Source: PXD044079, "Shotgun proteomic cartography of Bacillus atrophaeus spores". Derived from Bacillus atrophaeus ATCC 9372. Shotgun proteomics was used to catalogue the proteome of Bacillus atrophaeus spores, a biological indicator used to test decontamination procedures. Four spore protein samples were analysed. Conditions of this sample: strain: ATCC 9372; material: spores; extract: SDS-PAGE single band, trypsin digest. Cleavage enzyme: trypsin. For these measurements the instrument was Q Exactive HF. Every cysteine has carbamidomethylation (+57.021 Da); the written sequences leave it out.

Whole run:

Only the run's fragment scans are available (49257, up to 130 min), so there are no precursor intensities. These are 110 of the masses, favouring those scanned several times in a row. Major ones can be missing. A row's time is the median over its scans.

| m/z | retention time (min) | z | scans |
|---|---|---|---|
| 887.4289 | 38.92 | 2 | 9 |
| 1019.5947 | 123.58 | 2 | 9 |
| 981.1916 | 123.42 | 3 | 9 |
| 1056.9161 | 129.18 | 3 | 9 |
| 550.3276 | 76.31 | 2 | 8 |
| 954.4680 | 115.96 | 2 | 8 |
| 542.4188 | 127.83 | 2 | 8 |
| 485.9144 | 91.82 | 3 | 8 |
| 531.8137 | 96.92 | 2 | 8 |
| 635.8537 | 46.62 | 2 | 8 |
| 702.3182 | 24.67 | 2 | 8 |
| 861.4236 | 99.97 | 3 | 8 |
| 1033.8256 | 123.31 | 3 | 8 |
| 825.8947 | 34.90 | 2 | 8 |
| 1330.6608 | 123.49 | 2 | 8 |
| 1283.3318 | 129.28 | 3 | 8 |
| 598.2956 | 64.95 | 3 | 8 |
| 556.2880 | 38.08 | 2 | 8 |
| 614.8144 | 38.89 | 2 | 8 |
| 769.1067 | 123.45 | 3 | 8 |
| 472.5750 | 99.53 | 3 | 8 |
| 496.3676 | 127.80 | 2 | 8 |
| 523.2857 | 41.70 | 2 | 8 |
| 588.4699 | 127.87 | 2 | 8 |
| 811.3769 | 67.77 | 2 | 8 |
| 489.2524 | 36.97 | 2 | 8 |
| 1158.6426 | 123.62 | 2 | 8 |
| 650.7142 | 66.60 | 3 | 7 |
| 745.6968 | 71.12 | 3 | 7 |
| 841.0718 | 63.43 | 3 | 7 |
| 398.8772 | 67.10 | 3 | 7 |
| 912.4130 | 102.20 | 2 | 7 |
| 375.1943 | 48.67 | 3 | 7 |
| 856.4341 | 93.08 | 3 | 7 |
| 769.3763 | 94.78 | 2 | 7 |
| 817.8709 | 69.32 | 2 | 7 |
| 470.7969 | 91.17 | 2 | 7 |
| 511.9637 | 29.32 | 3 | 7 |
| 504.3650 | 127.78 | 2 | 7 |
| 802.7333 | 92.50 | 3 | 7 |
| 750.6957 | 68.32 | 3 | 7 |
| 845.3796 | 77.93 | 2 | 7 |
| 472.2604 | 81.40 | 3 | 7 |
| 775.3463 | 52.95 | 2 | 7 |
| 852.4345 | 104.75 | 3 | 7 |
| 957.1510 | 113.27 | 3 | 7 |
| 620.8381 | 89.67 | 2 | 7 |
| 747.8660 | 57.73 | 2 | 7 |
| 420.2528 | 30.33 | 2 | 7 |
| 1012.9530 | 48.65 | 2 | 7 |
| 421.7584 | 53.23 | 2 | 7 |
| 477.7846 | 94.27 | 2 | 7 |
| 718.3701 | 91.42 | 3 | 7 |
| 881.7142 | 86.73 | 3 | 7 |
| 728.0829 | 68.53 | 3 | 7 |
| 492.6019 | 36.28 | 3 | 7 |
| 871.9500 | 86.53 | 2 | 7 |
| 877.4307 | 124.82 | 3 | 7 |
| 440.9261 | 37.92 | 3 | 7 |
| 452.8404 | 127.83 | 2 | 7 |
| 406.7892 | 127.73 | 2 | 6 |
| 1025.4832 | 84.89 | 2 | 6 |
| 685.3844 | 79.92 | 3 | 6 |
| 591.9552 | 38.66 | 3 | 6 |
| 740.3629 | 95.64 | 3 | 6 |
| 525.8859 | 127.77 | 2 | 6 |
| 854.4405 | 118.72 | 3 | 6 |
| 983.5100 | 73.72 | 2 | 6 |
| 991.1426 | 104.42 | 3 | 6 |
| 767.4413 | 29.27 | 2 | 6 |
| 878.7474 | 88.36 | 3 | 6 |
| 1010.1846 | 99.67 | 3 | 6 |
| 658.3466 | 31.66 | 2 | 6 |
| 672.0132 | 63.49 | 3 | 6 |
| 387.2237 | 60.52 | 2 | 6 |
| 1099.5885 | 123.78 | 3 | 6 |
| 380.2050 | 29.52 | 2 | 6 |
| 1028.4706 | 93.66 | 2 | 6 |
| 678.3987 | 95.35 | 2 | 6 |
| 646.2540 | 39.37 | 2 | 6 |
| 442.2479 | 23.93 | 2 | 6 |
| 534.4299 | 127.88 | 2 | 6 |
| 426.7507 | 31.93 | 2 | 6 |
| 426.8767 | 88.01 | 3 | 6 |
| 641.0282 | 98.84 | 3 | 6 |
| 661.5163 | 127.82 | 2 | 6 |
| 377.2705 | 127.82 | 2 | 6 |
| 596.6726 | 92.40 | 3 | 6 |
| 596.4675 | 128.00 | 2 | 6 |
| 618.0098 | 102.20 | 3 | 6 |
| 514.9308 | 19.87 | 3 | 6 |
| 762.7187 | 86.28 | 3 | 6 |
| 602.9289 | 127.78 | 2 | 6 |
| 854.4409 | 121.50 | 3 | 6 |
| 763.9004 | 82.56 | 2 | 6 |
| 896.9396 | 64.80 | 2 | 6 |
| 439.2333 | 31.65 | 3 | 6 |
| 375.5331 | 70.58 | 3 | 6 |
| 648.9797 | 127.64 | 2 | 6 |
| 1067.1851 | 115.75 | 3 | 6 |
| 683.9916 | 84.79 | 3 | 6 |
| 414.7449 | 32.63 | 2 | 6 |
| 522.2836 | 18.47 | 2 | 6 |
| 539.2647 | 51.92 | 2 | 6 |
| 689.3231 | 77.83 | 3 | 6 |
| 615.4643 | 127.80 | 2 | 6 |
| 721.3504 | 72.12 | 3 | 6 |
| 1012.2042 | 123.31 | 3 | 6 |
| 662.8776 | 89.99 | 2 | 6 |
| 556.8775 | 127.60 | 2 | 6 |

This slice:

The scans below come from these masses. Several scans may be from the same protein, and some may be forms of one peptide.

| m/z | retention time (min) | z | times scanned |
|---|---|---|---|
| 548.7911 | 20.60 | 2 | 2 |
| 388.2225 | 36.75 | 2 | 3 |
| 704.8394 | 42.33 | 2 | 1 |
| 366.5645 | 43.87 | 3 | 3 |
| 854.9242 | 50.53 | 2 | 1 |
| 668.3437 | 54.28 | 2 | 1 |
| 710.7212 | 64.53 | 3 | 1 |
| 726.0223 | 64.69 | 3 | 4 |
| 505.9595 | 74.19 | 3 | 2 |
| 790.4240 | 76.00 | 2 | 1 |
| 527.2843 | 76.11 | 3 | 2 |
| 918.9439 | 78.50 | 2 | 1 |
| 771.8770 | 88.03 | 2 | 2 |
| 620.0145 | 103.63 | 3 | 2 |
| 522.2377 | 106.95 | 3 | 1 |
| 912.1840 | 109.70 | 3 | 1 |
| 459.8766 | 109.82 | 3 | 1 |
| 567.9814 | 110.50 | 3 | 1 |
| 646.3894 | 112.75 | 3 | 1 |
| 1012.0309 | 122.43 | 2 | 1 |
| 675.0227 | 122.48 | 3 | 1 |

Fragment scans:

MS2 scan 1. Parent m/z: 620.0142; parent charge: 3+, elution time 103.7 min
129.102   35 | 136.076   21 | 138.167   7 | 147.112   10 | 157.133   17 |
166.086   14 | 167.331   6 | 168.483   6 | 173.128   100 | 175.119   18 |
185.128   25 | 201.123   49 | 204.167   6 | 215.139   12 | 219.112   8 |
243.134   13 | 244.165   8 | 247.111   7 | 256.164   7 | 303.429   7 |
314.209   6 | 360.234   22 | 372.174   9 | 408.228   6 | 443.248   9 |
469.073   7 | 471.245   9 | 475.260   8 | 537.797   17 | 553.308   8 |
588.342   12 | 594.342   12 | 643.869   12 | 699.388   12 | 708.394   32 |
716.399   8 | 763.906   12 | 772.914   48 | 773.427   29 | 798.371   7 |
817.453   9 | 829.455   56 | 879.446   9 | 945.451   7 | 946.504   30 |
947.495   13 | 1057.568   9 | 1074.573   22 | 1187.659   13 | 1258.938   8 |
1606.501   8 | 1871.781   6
What each peak is:
ion	m/z
y1	175.119
y3	360.234
y4	475.260
y5	588.342
y6	716.399
y7	817.453
y8	946.504
y9	1074.573
y9++	537.797
y10	1187.659
y10++	594.342
y11++	643.869
y12++	708.394
y13++	772.914
y14++	829.455
y14+++	553.308
b2	201.123
b3	314.209
b4	443.248
y6-NH3	699.388
y9-NH3	1057.568
y13-H2O++	763.906
a2	173.128
int(IE-CO)	215.139
int(IE)	243.134
int(IEE)	372.174
int(IEEV)	471.245
Top candidate: SIIEEVLKETQIDGKR 0.99
Protein: Ribosomal RNA small subunit methyltransferase A (ksgA, A0ABM5M3K5)

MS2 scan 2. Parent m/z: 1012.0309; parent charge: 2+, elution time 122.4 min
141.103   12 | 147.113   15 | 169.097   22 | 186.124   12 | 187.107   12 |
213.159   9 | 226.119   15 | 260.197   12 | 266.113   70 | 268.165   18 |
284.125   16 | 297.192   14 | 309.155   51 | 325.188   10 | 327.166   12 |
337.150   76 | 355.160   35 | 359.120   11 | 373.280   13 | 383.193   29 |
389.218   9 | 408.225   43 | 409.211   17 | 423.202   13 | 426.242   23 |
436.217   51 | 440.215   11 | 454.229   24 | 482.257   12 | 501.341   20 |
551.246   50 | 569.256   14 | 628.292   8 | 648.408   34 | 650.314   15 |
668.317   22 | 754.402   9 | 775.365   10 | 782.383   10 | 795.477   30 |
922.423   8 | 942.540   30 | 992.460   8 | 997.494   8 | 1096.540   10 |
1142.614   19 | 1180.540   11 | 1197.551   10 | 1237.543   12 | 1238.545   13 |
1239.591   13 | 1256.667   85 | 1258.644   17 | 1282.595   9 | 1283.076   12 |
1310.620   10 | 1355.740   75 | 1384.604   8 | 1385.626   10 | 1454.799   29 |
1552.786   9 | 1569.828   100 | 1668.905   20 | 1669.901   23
What each peak is:
ion	m/z
y1	147.113
y2	260.197
y3	373.280
y4	501.341
y5	648.408
y6	795.477
y7	942.540
y9	1142.614
y10	1256.667
y11	1355.740
y12	1454.799
y13	1569.828
y14	1668.905
b3	284.125
b4	355.160
b5	454.229
b6	569.256
b7	668.317
y13-NH3	1552.786
b3-H2O	266.113
b4-H2O	337.150
b5-H2O	436.217
b6-H2O	551.246
b7-H2O	650.314
b10-H2O	992.460
a4	327.166
int(PA-CO)	141.103
int(PA)	169.097
int(GPA)	226.119
int(PAV)	268.165
int(GPAV)	325.188
int(PAVD)	383.193
int(FQL)	389.218
int(FFQ)	423.202
int(PAVDV)	482.257
y14 iso1	1669.901
Top candidate: EGPAVDVVNEAFFFQLIK 0.99
Protein: Ribosomal RNA small subunit methyltransferase A (ksgA, A0ABM5M3K5)

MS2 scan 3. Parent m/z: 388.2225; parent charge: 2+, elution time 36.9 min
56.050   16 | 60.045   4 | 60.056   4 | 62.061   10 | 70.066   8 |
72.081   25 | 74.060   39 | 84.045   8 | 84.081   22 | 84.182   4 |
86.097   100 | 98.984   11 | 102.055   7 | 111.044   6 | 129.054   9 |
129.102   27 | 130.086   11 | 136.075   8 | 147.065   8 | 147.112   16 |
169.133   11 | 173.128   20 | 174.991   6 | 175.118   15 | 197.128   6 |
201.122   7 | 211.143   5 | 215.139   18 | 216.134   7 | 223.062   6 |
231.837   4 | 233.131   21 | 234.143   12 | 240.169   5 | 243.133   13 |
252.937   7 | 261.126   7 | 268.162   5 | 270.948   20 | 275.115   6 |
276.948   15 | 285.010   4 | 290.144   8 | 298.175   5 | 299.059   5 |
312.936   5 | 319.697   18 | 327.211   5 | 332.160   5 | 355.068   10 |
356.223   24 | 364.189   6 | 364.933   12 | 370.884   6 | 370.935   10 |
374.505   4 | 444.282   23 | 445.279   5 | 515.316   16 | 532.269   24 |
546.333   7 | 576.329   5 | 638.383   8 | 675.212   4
What each peak is:
ion	m/z
y1	147.112
y4	444.282
b2	201.122
b3	332.160
b5	532.269
y1-H2O	129.102
y1-NH3	130.086
a1	74.060
a2	173.128
int(TVP)	298.175
P immonium	70.066
V immonium	72.081
K-NH3 immonium	84.081
Top candidate: TVMTVPK 0.25; alternatively M[+15.9949]LAPLSK 0.15
The fragments do not clearly separate these candidates.
Protein: Ribosomal RNA small subunit methyltransferase A (ksgA, A0ABM5M3K5), if the peptide is right

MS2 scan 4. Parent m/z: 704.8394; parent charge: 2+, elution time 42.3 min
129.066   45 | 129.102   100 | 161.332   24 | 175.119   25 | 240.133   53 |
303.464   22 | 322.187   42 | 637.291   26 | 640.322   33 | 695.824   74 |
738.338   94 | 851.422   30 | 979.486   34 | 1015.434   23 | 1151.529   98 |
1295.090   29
What each peak is:
ion	m/z
y1	175.119
y2	322.187
y5	637.291
y6	738.338
y7	851.422
y8	979.486
y10	1151.529
y11++	640.322
b2-H2O	240.133
precursor-H2O++	695.824
Top candidate: EKGDQITEGEFR 0.99
Protein: Membrane associate hydrolase (BATR1942_10975, A0ABM5LZ84)

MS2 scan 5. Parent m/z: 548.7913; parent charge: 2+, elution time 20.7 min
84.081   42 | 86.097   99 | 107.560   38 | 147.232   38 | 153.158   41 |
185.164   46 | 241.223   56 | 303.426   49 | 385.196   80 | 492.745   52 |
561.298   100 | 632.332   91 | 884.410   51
What each peak is:
ion	m/z
y5	561.298
y6	632.332
y7++	385.196
y8	884.410
a2	185.164
L/I immonium	86.097
Top candidate: IVDHAGVTER 0.90
Protein: Ribosomal RNA small subunit methyltransferase A (ksgA, A0ABM5M3K5)

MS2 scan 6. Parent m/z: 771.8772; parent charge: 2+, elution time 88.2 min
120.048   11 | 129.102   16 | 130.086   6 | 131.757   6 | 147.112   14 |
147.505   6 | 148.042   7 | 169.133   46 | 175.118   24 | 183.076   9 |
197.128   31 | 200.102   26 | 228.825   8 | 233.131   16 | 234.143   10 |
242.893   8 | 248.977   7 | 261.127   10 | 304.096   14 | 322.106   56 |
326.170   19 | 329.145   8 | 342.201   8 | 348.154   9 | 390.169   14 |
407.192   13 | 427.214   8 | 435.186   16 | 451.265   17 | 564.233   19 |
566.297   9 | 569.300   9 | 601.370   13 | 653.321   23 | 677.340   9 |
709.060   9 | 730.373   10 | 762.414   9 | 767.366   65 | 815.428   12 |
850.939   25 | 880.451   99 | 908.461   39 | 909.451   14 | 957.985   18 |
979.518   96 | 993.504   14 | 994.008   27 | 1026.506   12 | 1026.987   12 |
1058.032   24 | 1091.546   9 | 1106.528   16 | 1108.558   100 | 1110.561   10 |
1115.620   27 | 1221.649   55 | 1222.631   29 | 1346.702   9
What each peak is:
ion	m/z
y1	175.118
y3	451.265
y4	566.297
y5	653.321
y6	767.366
y7	880.451
y8	979.518
y9	1108.558
y10	1221.649
b3	322.106
b4	435.186
b5	564.233
y9-NH3	1091.546
b3-H2O	304.096
a4	407.192
int(M[+15.9949]I-CO)	233.131
int(M[+15.9949]I)	261.127
int(IEV)	342.201
int(M[+15.9949]IE)	390.169
Top candidate: SSM[+15.9949]IEVLNSDYIR 0.99
Protein: ABC transmembrane type-1 domain-containing protein (BATR1942_03355, A0ABN3Z777)

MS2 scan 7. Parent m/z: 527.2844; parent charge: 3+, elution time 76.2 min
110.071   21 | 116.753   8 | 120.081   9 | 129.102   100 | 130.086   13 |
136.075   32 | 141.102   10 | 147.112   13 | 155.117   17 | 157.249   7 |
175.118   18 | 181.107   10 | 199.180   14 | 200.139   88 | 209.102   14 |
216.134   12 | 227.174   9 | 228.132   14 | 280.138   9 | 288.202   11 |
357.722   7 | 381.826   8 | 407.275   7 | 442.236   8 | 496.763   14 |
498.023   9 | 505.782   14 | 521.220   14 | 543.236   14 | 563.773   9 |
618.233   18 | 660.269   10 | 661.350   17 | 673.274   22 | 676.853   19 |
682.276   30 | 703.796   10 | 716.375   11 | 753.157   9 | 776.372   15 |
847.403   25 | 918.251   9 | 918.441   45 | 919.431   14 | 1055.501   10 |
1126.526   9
What each peak is:
ion	m/z
y1	175.118
y2	288.202
y6	661.350
y7	776.372
y8	847.403
y9	918.441
y10	1055.501
y11	1126.526
y11++	563.773
y13++	676.853
b2	228.132
a2	200.139
int(AHA)	280.138
H immonium	110.071
Top candidate: NIIIAHAADGANMLR 0.99
Protein: Membrane associate hydrolase (BATR1942_10975, A0ABM5LZ84)

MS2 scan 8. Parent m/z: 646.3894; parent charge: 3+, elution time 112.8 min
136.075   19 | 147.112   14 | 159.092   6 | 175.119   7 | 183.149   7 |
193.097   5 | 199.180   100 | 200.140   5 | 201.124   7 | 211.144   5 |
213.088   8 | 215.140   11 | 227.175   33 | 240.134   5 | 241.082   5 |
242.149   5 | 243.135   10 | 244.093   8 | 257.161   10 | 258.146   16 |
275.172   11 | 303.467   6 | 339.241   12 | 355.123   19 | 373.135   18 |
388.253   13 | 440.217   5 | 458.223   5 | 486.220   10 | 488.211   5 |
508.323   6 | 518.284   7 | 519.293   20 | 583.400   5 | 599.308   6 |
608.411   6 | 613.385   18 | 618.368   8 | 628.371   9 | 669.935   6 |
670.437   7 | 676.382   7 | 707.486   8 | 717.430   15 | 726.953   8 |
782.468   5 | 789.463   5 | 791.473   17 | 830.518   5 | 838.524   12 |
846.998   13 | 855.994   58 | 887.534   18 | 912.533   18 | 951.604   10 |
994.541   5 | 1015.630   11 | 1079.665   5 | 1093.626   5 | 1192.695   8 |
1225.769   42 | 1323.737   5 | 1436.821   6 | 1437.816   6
What each peak is:
ion	m/z
y1	147.112
y2	275.172
y3	388.253
y4	519.293
y5	618.368
y6	717.430
y7	830.518
y8	887.534
y9	1015.630
y9++	508.323
y11	1225.769
y11++	613.385
y12++	669.935
y13++	726.953
y14++	791.473
y15++	855.994
y16++	912.533
b2	227.175
b5	599.308
y2-H2O	257.161
y2-NH3	258.146
y14-H2O++	782.468
y15-H2O++	846.998
a2	199.180
int(LP-CO)	183.149
int(LP)	211.144
int(LE-CO)	215.140
int(LQ)	242.149
int(LE)	243.135
int(EN)	244.093
int(PLK)	339.241
int(EEN-H2O)	355.123
int(EEN)	373.135
int(LEEN)	486.220
int(PLKGIV)	608.411
y12++ iso1	670.437
Top candidate: LLEENLPLKGIVVMLQK 0.99
Protein: Ribosomal RNA small subunit methyltransferase A (ksgA, A0ABM5M3K5)

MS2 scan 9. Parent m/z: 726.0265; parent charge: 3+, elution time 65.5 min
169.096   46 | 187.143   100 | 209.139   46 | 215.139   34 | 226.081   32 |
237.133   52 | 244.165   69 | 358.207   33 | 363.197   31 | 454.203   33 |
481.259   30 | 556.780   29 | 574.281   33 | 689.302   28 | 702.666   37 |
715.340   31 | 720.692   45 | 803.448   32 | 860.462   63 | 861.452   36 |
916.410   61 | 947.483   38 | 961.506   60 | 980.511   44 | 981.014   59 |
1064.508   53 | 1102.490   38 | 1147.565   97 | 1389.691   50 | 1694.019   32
What each peak is:
ion	m/z
y2	244.165
y3	358.207
y7	803.448
y8	860.462
y9	961.506
y9++	481.259
y11	1147.565
y11++	574.281
y13	1389.691
y18++	947.483
b2	169.096
b5	454.203
b9	916.410
Top candidate: APNNGAYVEIGETGSMVKNPK 0.99
Protein: YjzC family protein (BATR1942_03260, A0ABM5LUS6)

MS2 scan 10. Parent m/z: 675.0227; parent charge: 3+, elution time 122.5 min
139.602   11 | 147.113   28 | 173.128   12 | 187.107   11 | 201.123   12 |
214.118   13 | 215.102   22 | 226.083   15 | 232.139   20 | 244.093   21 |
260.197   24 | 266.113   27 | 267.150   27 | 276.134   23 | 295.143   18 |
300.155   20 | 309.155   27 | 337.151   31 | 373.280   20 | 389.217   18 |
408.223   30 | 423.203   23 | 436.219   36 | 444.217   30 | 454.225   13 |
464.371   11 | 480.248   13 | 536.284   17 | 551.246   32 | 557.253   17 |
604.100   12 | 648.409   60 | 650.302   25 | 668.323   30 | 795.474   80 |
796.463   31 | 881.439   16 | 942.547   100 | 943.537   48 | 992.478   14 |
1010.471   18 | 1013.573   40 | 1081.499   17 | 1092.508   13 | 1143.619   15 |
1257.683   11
Same neutral mass as scan 2, in a different charge state and at about the same time. Recurring here: that scan's b5, b7, y1, y2, y3, y5, y6 and y7.
What each peak is:
ion	m/z
y1	147.113
y2	260.197
y3	373.280
y5	648.409
y6	795.474
y7	942.547
y8	1013.573
b5	454.225
b7	668.323
b9	881.439
b10	1010.471
b11	1081.499
b3-H2O	266.113
b4-H2O	337.151
b5-H2O	436.219
b6-H2O	551.246
b7-H2O	650.302
b10-H2O	992.478
int(VD-CO)	187.107
int(VN)	214.118
int(VD)	215.102
int(NE-H2O)	226.083
int(NE)	244.093
int(FF-CO)	267.150
int(FQ)	276.134
int(FF)	295.143
int(FQL)	389.217
int(FFQ)	423.203
int(FFQL)	536.284
Top candidate: EGPAVDVVNEAFFFQLIK 0.99
Protein: Ribosomal RNA small subunit methyltransferase A (ksgA, A0ABM5M3K5)

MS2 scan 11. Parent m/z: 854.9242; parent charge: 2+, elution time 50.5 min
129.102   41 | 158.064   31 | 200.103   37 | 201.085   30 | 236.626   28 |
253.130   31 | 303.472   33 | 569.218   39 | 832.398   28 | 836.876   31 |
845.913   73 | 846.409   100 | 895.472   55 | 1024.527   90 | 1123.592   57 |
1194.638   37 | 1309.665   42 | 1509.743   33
What each peak is:
ion	m/z
y8	1024.527
y9	1123.592
y10	1194.638
y11	1309.665
y13	1509.743
b2	200.103
y1-H2O	129.102
b3-H2O	253.130
b6-NH3	569.218
precursor-H2O++	845.913
precursor-NH3++	846.409
Top candidate: QAAEDAVEDQYTLKK 0.90
Protein: Membrane associate hydrolase (BATR1942_10975, A0ABM5LZ84)

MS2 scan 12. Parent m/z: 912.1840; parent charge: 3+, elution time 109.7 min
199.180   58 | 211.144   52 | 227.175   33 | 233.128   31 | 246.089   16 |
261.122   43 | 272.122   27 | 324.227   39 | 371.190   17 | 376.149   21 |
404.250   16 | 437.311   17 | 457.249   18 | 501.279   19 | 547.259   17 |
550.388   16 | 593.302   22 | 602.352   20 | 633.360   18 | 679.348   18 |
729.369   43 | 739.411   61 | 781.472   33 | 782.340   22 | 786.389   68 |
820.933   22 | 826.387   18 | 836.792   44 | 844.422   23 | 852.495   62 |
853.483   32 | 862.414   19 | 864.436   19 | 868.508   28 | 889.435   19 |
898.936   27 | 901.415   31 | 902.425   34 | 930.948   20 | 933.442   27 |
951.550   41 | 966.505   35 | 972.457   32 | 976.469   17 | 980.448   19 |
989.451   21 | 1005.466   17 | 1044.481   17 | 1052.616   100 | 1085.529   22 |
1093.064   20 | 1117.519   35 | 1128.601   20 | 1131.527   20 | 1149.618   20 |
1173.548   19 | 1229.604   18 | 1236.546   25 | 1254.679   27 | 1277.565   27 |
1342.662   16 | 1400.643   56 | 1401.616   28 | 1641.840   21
What each peak is:
ion	m/z
y5	602.352
y6	739.411
y7	852.495
y8	951.550
y9	1052.616
y11++	633.360
y14++	820.933
y15++	864.436
y19++	1093.064
y20++	1149.618
y22++	1254.679
y22+++	836.792
b2	227.175
b3	324.227
b4	437.311
b5	550.388
a2	199.180
int(PYD)	376.149
Top candidate: LLPILKDTLSPYDNVTVIHQDVLK 0.99
Protein: Ribosomal RNA small subunit methyltransferase A (ksgA, A0ABM5M3K5)

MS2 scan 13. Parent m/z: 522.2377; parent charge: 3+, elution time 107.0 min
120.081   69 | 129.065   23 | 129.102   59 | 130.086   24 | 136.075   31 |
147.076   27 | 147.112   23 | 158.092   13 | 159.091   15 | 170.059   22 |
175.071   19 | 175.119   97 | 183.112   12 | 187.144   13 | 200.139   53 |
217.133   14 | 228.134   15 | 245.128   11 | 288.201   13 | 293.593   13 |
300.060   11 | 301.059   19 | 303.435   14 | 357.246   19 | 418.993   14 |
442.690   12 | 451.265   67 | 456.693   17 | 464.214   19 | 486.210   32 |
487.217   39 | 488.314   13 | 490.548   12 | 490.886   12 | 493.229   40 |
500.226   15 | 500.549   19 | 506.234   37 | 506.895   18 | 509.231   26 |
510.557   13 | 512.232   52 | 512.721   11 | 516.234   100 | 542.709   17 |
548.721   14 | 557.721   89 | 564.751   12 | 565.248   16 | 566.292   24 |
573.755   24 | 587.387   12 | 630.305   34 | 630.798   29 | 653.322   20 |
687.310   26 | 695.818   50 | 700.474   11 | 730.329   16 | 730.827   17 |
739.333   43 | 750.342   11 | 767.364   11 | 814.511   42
Compared with scan 6, the neutral mass is about 21.95 Da heavier. Shared peaks include that scan's y1, y3, y4, y5 and y6.
What each peak is:
ion	m/z
y1	175.119
y2	288.201
y3	451.265
y4	566.292
y5	653.322
y6	767.364
y9++	573.755
y10++	630.305
y11++	695.818
y11+++	464.214
y12++	739.333
y12+++	493.229
b2	175.071
y1-NH3	158.092
y6-NH3	750.342
y9-H2O++	564.751
y9-NH3++	565.248
y11-NH3++	687.310
y12-H2O++	730.329
y12-NH3++	730.827
a2	147.076
precursor-H2O+++	516.234
Y immonium	136.075
Top candidate: SSMIEVLNSDYIR with a calcium ion in place of two protons (+37.947 Da); the site is not settled 0.90
Protein: ABC transmembrane type-1 domain-containing protein (BATR1942_03355, A0ABN3Z777)

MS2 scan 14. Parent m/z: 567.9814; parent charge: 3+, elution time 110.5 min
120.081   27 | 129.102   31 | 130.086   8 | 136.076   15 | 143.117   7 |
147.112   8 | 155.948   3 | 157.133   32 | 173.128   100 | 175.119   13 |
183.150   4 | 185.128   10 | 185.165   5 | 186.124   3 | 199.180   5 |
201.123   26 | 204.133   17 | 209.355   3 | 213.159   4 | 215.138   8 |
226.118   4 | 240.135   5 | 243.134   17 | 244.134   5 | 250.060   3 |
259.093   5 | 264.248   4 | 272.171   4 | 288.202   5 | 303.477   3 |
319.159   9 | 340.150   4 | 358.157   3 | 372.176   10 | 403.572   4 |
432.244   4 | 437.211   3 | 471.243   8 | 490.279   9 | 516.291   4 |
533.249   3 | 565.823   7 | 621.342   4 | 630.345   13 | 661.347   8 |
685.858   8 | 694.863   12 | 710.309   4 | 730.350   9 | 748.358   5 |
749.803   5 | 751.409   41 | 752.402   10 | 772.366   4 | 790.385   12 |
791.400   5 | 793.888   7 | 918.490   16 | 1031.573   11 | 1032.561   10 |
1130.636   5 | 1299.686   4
Relative to scan 1, the neutral mass is about 156.10 Da lighter. The peaks in common include scan 1's b2. Shifted by that mass: that scan's y3 to 204.133 (y2 here), y4 to 319.159 (y3 here), y5 to 432.244 (y4 here), y7 to 661.347 (y6 here), y9 to 918.490 (y8 here).
What each peak is:
ion	m/z
y1	147.112
y2	204.133
y3	319.159
y4	432.244
y6	661.347
y7	790.385
y8	918.490
y9	1031.573
y9++	516.291
y10	1130.636
y10++	565.823
y11++	630.345
y12++	694.863
y13++	751.409
b2	201.123
y1-H2O	129.102
y1-NH3	130.086
y2-H2O	186.124
y11-H2O++	621.342
y12-H2O++	685.858
a2	173.128
int(VL-CO)	185.165
int(VL)	213.159
int(IE-CO)	215.138
int(IE)	243.134
int(EE)	259.093
int(EEV-H2O)	340.150
int(EEV)	358.157
int(IEE)	372.176
int(IEEV)	471.243
Top candidate: SIIEEVLKETQIDGK 0.99
Protein: Ribosomal RNA small subunit methyltransferase A (ksgA, A0ABM5M3K5)

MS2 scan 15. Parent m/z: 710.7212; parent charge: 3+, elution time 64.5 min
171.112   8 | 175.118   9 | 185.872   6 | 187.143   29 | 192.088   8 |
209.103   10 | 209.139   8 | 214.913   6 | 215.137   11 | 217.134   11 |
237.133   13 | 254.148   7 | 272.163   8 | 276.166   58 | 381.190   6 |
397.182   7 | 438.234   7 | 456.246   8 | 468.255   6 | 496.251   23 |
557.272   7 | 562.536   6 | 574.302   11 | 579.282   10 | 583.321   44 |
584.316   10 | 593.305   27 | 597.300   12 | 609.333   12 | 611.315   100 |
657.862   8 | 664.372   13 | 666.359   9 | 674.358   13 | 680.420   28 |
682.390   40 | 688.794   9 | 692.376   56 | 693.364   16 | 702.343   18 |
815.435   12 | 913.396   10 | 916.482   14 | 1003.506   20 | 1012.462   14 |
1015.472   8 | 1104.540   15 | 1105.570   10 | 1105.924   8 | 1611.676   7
What each peak is: no assignments
Top candidate: unknown

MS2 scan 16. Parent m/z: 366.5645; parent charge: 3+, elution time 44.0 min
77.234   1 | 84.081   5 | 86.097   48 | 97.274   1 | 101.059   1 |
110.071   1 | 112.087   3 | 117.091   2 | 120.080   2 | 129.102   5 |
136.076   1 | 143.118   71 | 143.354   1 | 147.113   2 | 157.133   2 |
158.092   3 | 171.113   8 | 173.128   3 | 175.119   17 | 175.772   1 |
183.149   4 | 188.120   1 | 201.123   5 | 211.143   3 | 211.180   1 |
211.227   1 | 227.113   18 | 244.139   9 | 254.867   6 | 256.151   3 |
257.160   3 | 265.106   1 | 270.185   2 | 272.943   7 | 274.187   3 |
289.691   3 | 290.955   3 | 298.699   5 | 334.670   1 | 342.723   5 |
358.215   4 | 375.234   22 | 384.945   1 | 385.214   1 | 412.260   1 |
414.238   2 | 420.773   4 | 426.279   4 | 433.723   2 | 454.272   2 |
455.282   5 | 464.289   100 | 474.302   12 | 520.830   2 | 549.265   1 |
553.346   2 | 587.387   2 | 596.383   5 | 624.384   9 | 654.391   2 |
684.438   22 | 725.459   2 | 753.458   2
What each peak is:
ion	m/z
y1	175.119
y2	274.187
y3	375.234
y3++	188.120
y4	474.302
y5	587.387
y6	684.438
y6++	342.723
y7++	420.773
y8++	464.289
y9++	520.830
b2	171.113
b5++	256.151
b6	624.384
y1-NH3	158.092
y2-NH3	257.160
y7-NH3++	412.260
y8-H2O++	455.282
a2	143.118
a6	596.383
int(LS-CO)	173.128
int(PI-CO)	183.149
int(LS)	201.123
int(PI)	211.143
int(SR)	244.139
L/I immonium	86.097
R-NH3 immonium	112.087
Top candidate: GLSRPIVTVR 0.99
Protein: ABC transmembrane type-1 domain-containing protein (BATR1942_03355, A0ABN3Z777)

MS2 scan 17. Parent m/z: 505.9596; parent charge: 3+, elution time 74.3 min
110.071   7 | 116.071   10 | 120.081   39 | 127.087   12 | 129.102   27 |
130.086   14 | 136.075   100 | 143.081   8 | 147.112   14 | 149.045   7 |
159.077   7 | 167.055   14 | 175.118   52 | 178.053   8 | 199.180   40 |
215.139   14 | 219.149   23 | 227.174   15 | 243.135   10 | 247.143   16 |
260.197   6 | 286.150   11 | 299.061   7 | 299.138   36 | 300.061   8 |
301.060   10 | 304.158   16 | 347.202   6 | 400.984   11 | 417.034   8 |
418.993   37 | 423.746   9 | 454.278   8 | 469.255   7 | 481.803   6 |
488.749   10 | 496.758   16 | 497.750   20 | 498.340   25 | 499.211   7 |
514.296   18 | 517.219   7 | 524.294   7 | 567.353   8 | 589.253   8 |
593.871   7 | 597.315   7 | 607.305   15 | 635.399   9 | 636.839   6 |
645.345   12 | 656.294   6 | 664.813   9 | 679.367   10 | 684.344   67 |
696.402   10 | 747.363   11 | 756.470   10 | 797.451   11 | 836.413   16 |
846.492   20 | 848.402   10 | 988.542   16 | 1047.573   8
What each peak is:
ion	m/z
y1	175.118
y4	498.340
y5	635.399
y7	846.492
y7++	423.746
y9	1047.573
y9++	524.294
y11++	645.345
b2	227.174
y11-NH3++	636.839
a2	199.180
H immonium	110.071
Top candidate: LIELSNPNHPLLR 0.99
Protein: Membrane associate hydrolase (BATR1942_10975, A0ABM5LZ84)

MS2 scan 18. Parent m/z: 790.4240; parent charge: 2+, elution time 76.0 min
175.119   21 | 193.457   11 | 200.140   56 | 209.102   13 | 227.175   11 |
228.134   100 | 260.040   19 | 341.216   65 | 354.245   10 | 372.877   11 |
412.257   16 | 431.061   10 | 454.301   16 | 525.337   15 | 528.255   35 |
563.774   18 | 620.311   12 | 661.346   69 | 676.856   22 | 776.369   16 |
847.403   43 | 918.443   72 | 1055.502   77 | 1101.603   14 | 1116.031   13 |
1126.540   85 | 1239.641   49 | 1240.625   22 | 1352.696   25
The same neutral mass as scan 7, at another charge and at about the same time. Shared peaks include that scan's y6, y7, y8, y9, y10, y11, y11++ and y13++.
What each peak is:
ion	m/z
y1	175.119
y6	661.346
y7	776.369
y8	847.403
y9	918.443
y10	1055.502
y10++	528.255
y11	1126.540
y11++	563.774
y12++	620.311
y13	1352.696
y13++	676.856
b2	228.134
b3	341.216
b4	454.301
b5	525.337
a2	200.140
int(AH)	209.102
int(II)	227.175
Top candidate: NIIIAHAADGANMLR 0.99
Protein: Membrane associate hydrolase (BATR1942_10975, A0ABM5LZ84)

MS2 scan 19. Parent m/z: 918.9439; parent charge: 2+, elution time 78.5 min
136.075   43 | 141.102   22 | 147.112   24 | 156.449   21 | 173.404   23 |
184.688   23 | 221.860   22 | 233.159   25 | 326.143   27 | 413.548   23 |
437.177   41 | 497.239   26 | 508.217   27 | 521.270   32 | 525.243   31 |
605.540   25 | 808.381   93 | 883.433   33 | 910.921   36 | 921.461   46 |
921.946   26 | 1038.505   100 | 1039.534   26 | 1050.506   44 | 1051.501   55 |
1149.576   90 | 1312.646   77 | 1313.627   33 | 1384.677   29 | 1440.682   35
Against scan 9, this peptide measures about 339.18 Da lighter. Moved by the same mass: scan 9's y8 to 521.270 (y5 here), y11 to 808.381 (y8 here), y13 to 1050.506 (y10 here).
What each peak is:
ion	m/z
y1	147.112
y5	521.270
y8	808.381
y9	921.461
y10	1050.506
y11	1149.576
y12	1312.646
y14	1440.682
y17++	883.433
b6	525.243
b5-NH3	437.177
b6-NH3	508.217
a2	141.102
int(PNN)	326.143
Y immonium	136.075
y10 iso1	1051.501
Top candidate: APNNGAYVEIGETGSMVK 0.99
Protein: YjzC family protein (BATR1942_03260, A0ABM5LUS6)

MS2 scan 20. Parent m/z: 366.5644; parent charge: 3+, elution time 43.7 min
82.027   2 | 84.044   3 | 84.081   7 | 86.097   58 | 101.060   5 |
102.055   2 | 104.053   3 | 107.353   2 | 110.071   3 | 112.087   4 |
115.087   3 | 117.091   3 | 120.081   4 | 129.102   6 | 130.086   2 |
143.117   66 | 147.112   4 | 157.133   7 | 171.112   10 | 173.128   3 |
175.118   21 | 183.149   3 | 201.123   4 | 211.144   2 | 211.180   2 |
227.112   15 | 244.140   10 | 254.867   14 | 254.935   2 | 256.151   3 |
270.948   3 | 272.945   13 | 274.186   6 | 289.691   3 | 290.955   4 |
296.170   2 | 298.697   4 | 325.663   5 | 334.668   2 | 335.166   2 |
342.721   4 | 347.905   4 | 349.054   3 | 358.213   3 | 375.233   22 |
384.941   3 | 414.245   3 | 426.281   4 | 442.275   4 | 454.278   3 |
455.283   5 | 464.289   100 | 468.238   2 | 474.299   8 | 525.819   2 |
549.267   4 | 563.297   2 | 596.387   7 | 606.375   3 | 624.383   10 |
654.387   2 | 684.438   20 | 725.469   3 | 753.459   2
The same precursor as scan 16 and at about the same time. Recurring here: that scan's b6, y1, y2, y3, y4, y6, y6++ and y8++.
What each peak is:
ion	m/z
y1	175.118
y2	274.186
y3	375.233
y4	474.299
y6	684.438
y6++	342.721
y8++	464.289
b2	171.112
b4	414.245
b5++	256.151
b6	624.383
y8-H2O++	455.283
b6-H2O	606.375
a2	143.117
a6	596.387
int(LS-CO)	173.128
int(PI-CO)	183.149
int(LS)	201.123
int(PI)	211.144
int(SR)	244.140
int(LSRP)	454.278
L/I immonium	86.097
R-NH3 immonium	112.087
Top candidate: GLSRPIVTVR 0.99
Protein: ABC transmembrane type-1 domain-containing protein (BATR1942_03355, A0ABN3Z777)

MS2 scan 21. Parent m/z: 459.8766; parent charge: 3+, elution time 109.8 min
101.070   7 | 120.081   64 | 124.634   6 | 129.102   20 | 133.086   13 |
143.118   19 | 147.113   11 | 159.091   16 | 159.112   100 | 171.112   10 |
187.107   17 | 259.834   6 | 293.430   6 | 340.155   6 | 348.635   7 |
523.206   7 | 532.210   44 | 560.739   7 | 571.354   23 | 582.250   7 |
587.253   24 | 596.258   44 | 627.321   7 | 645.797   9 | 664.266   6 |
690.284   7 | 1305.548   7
What each peak is:
ion	m/z
y1	147.113
y9++	560.739
y10++	596.258
y11++	645.797
b2	187.107
y1-H2O	129.102
y10-H2O++	587.253
a2	159.112
int(VA-CO)	143.118
int(VA)	171.112
F immonium	120.081
W immonium	159.091
Top candidate: SVAVWDFGPSFK, carrying a calcium ion in place of two protons (+37.947 Da) at an undetermined site 0.40
Protein: ABC transmembrane type-1 domain-containing protein (BATR1942_03355, A0ABN3Z777), if the peptide is right

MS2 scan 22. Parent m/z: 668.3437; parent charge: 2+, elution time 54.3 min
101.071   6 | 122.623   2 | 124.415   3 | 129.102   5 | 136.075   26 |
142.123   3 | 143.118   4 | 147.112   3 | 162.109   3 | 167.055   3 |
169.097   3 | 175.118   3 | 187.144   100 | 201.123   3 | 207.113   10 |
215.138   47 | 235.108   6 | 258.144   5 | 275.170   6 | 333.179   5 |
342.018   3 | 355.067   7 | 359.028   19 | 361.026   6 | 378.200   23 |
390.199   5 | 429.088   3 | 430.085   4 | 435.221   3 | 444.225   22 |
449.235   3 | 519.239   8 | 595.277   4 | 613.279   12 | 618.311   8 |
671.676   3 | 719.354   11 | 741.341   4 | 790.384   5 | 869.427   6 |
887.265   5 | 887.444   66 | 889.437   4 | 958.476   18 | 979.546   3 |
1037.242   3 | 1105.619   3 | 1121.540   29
What each peak is:
ion	m/z
y1	147.112
y2	275.170
y3	390.199
y4	519.239
y5	618.311
y6	719.354
y7	790.384
y8	887.444
y8++	444.225
y9	958.476
y10	1121.540
b2	215.138
b3	378.200
b4	449.235
y1-H2O	129.102
y2-NH3	258.144
y8-H2O	869.427
y8-H2O++	435.221
a2	187.144
int(AP)	169.097
int(TV)	201.123
int(YA-CO)	207.113
int(YA)	235.108
int(PATVED)	613.279
Q immonium	101.071
Y immonium	136.075
Top candidate: TIYAPATVEDQK 0.99
Protein: Membrane associate hydrolase (BATR1942_10975, A0ABM5LZ84)

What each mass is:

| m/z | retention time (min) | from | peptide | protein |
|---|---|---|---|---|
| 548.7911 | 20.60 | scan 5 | IVDHAGVTER | ksgA |
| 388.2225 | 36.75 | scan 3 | TVMTVPK (only a guess) | ksgA, if the peptide is right |
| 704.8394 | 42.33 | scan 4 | EKGDQITEGEFR | Membrane associate hydrolase (A0ABM5LZ84) |
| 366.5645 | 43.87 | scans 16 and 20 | GLSRPIVTVR | ABC transmembrane type-1 domain-containing protein (A0ABN3Z777) |
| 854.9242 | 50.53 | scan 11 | QAAEDAVEDQYTLKK | Membrane associate hydrolase (A0ABM5LZ84) |
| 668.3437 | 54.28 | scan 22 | TIYAPATVEDQK | Membrane associate hydrolase (A0ABM5LZ84) |
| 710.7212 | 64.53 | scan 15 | unknown | - |
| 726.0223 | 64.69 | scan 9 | APNNGAYVEIGETGSMVKNPK | YjzC family protein (A0ABM5LUS6) |
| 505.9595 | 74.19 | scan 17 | LIELSNPNHPLLR | Membrane associate hydrolase (A0ABM5LZ84) |
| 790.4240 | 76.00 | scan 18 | NIIIAHAADGANMLR | Membrane associate hydrolase (A0ABM5LZ84) |
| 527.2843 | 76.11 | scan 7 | NIIIAHAADGANMLR | Membrane associate hydrolase (A0ABM5LZ84) |
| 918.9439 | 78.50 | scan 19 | APNNGAYVEIGETGSMVK | YjzC family protein (A0ABM5LUS6) |
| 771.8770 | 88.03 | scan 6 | SSM[+15.9949]IEVLNSDYIR | ABC transmembrane type-1 domain-containing protein (A0ABN3Z777) |
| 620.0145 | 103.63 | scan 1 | SIIEEVLKETQIDGKR | ksgA |
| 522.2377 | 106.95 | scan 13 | SSMIEVLNSDYIR + a calcium ion in place of two protons (+37.947 Da) (site open) | ABC transmembrane type-1 domain-containing protein (A0ABN3Z777) |
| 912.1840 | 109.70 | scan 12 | LLPILKDTLSPYDNVTVIHQDVLK | ksgA |
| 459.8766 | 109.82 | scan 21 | SVAVWDFGPSFK + a calcium ion in place of two protons (+37.947 Da) (site open) (only a guess) | ABC transmembrane type-1 domain-containing protein (A0ABN3Z777), if the peptide is right |
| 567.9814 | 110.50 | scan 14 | SIIEEVLKETQIDGK | ksgA |
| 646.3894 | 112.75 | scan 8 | LLEENLPLKGIVVMLQK | ksgA |
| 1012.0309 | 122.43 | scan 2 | EGPAVDVVNEAFFFQLIK | ksgA |
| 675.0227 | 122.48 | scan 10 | EGPAVDVVNEAFFFQLIK | ksgA |

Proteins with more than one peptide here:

- Scans 1, 2, 5, 8, 10, 12 and 14: 6 peptides of Ribosomal RNA small subunit methyltransferase A (ksgA, A0ABM5M3K5). These scans cover residues 40-49, 82-105, 140-156, 212-229 and 255-270 of its 292 residues. Scan 3 may belong here too.
- Scans 4, 7, 11, 17, 18 and 22: 5 peptides of Membrane associate hydrolase (BATR1942_10975, A0ABM5LZ84). These scans cover residues 59-70, 77-91, 479-491, 564-578 and 608-619 of its 711 residues.
- Scans 6, 13, 16 and 20: 2 peptides of ABC transmembrane type-1 domain-containing protein (BATR1942_03355, A0ABN3Z777). These scans cover residues 193-205 and 211-220 of its 311 residues. Scan 21 may belong here too.
- Scans 9 and 19: 2 peptides of YjzC family protein (BATR1942_03260, A0ABM5LUS6). These scans cover residues 13-33 of its 59 residues.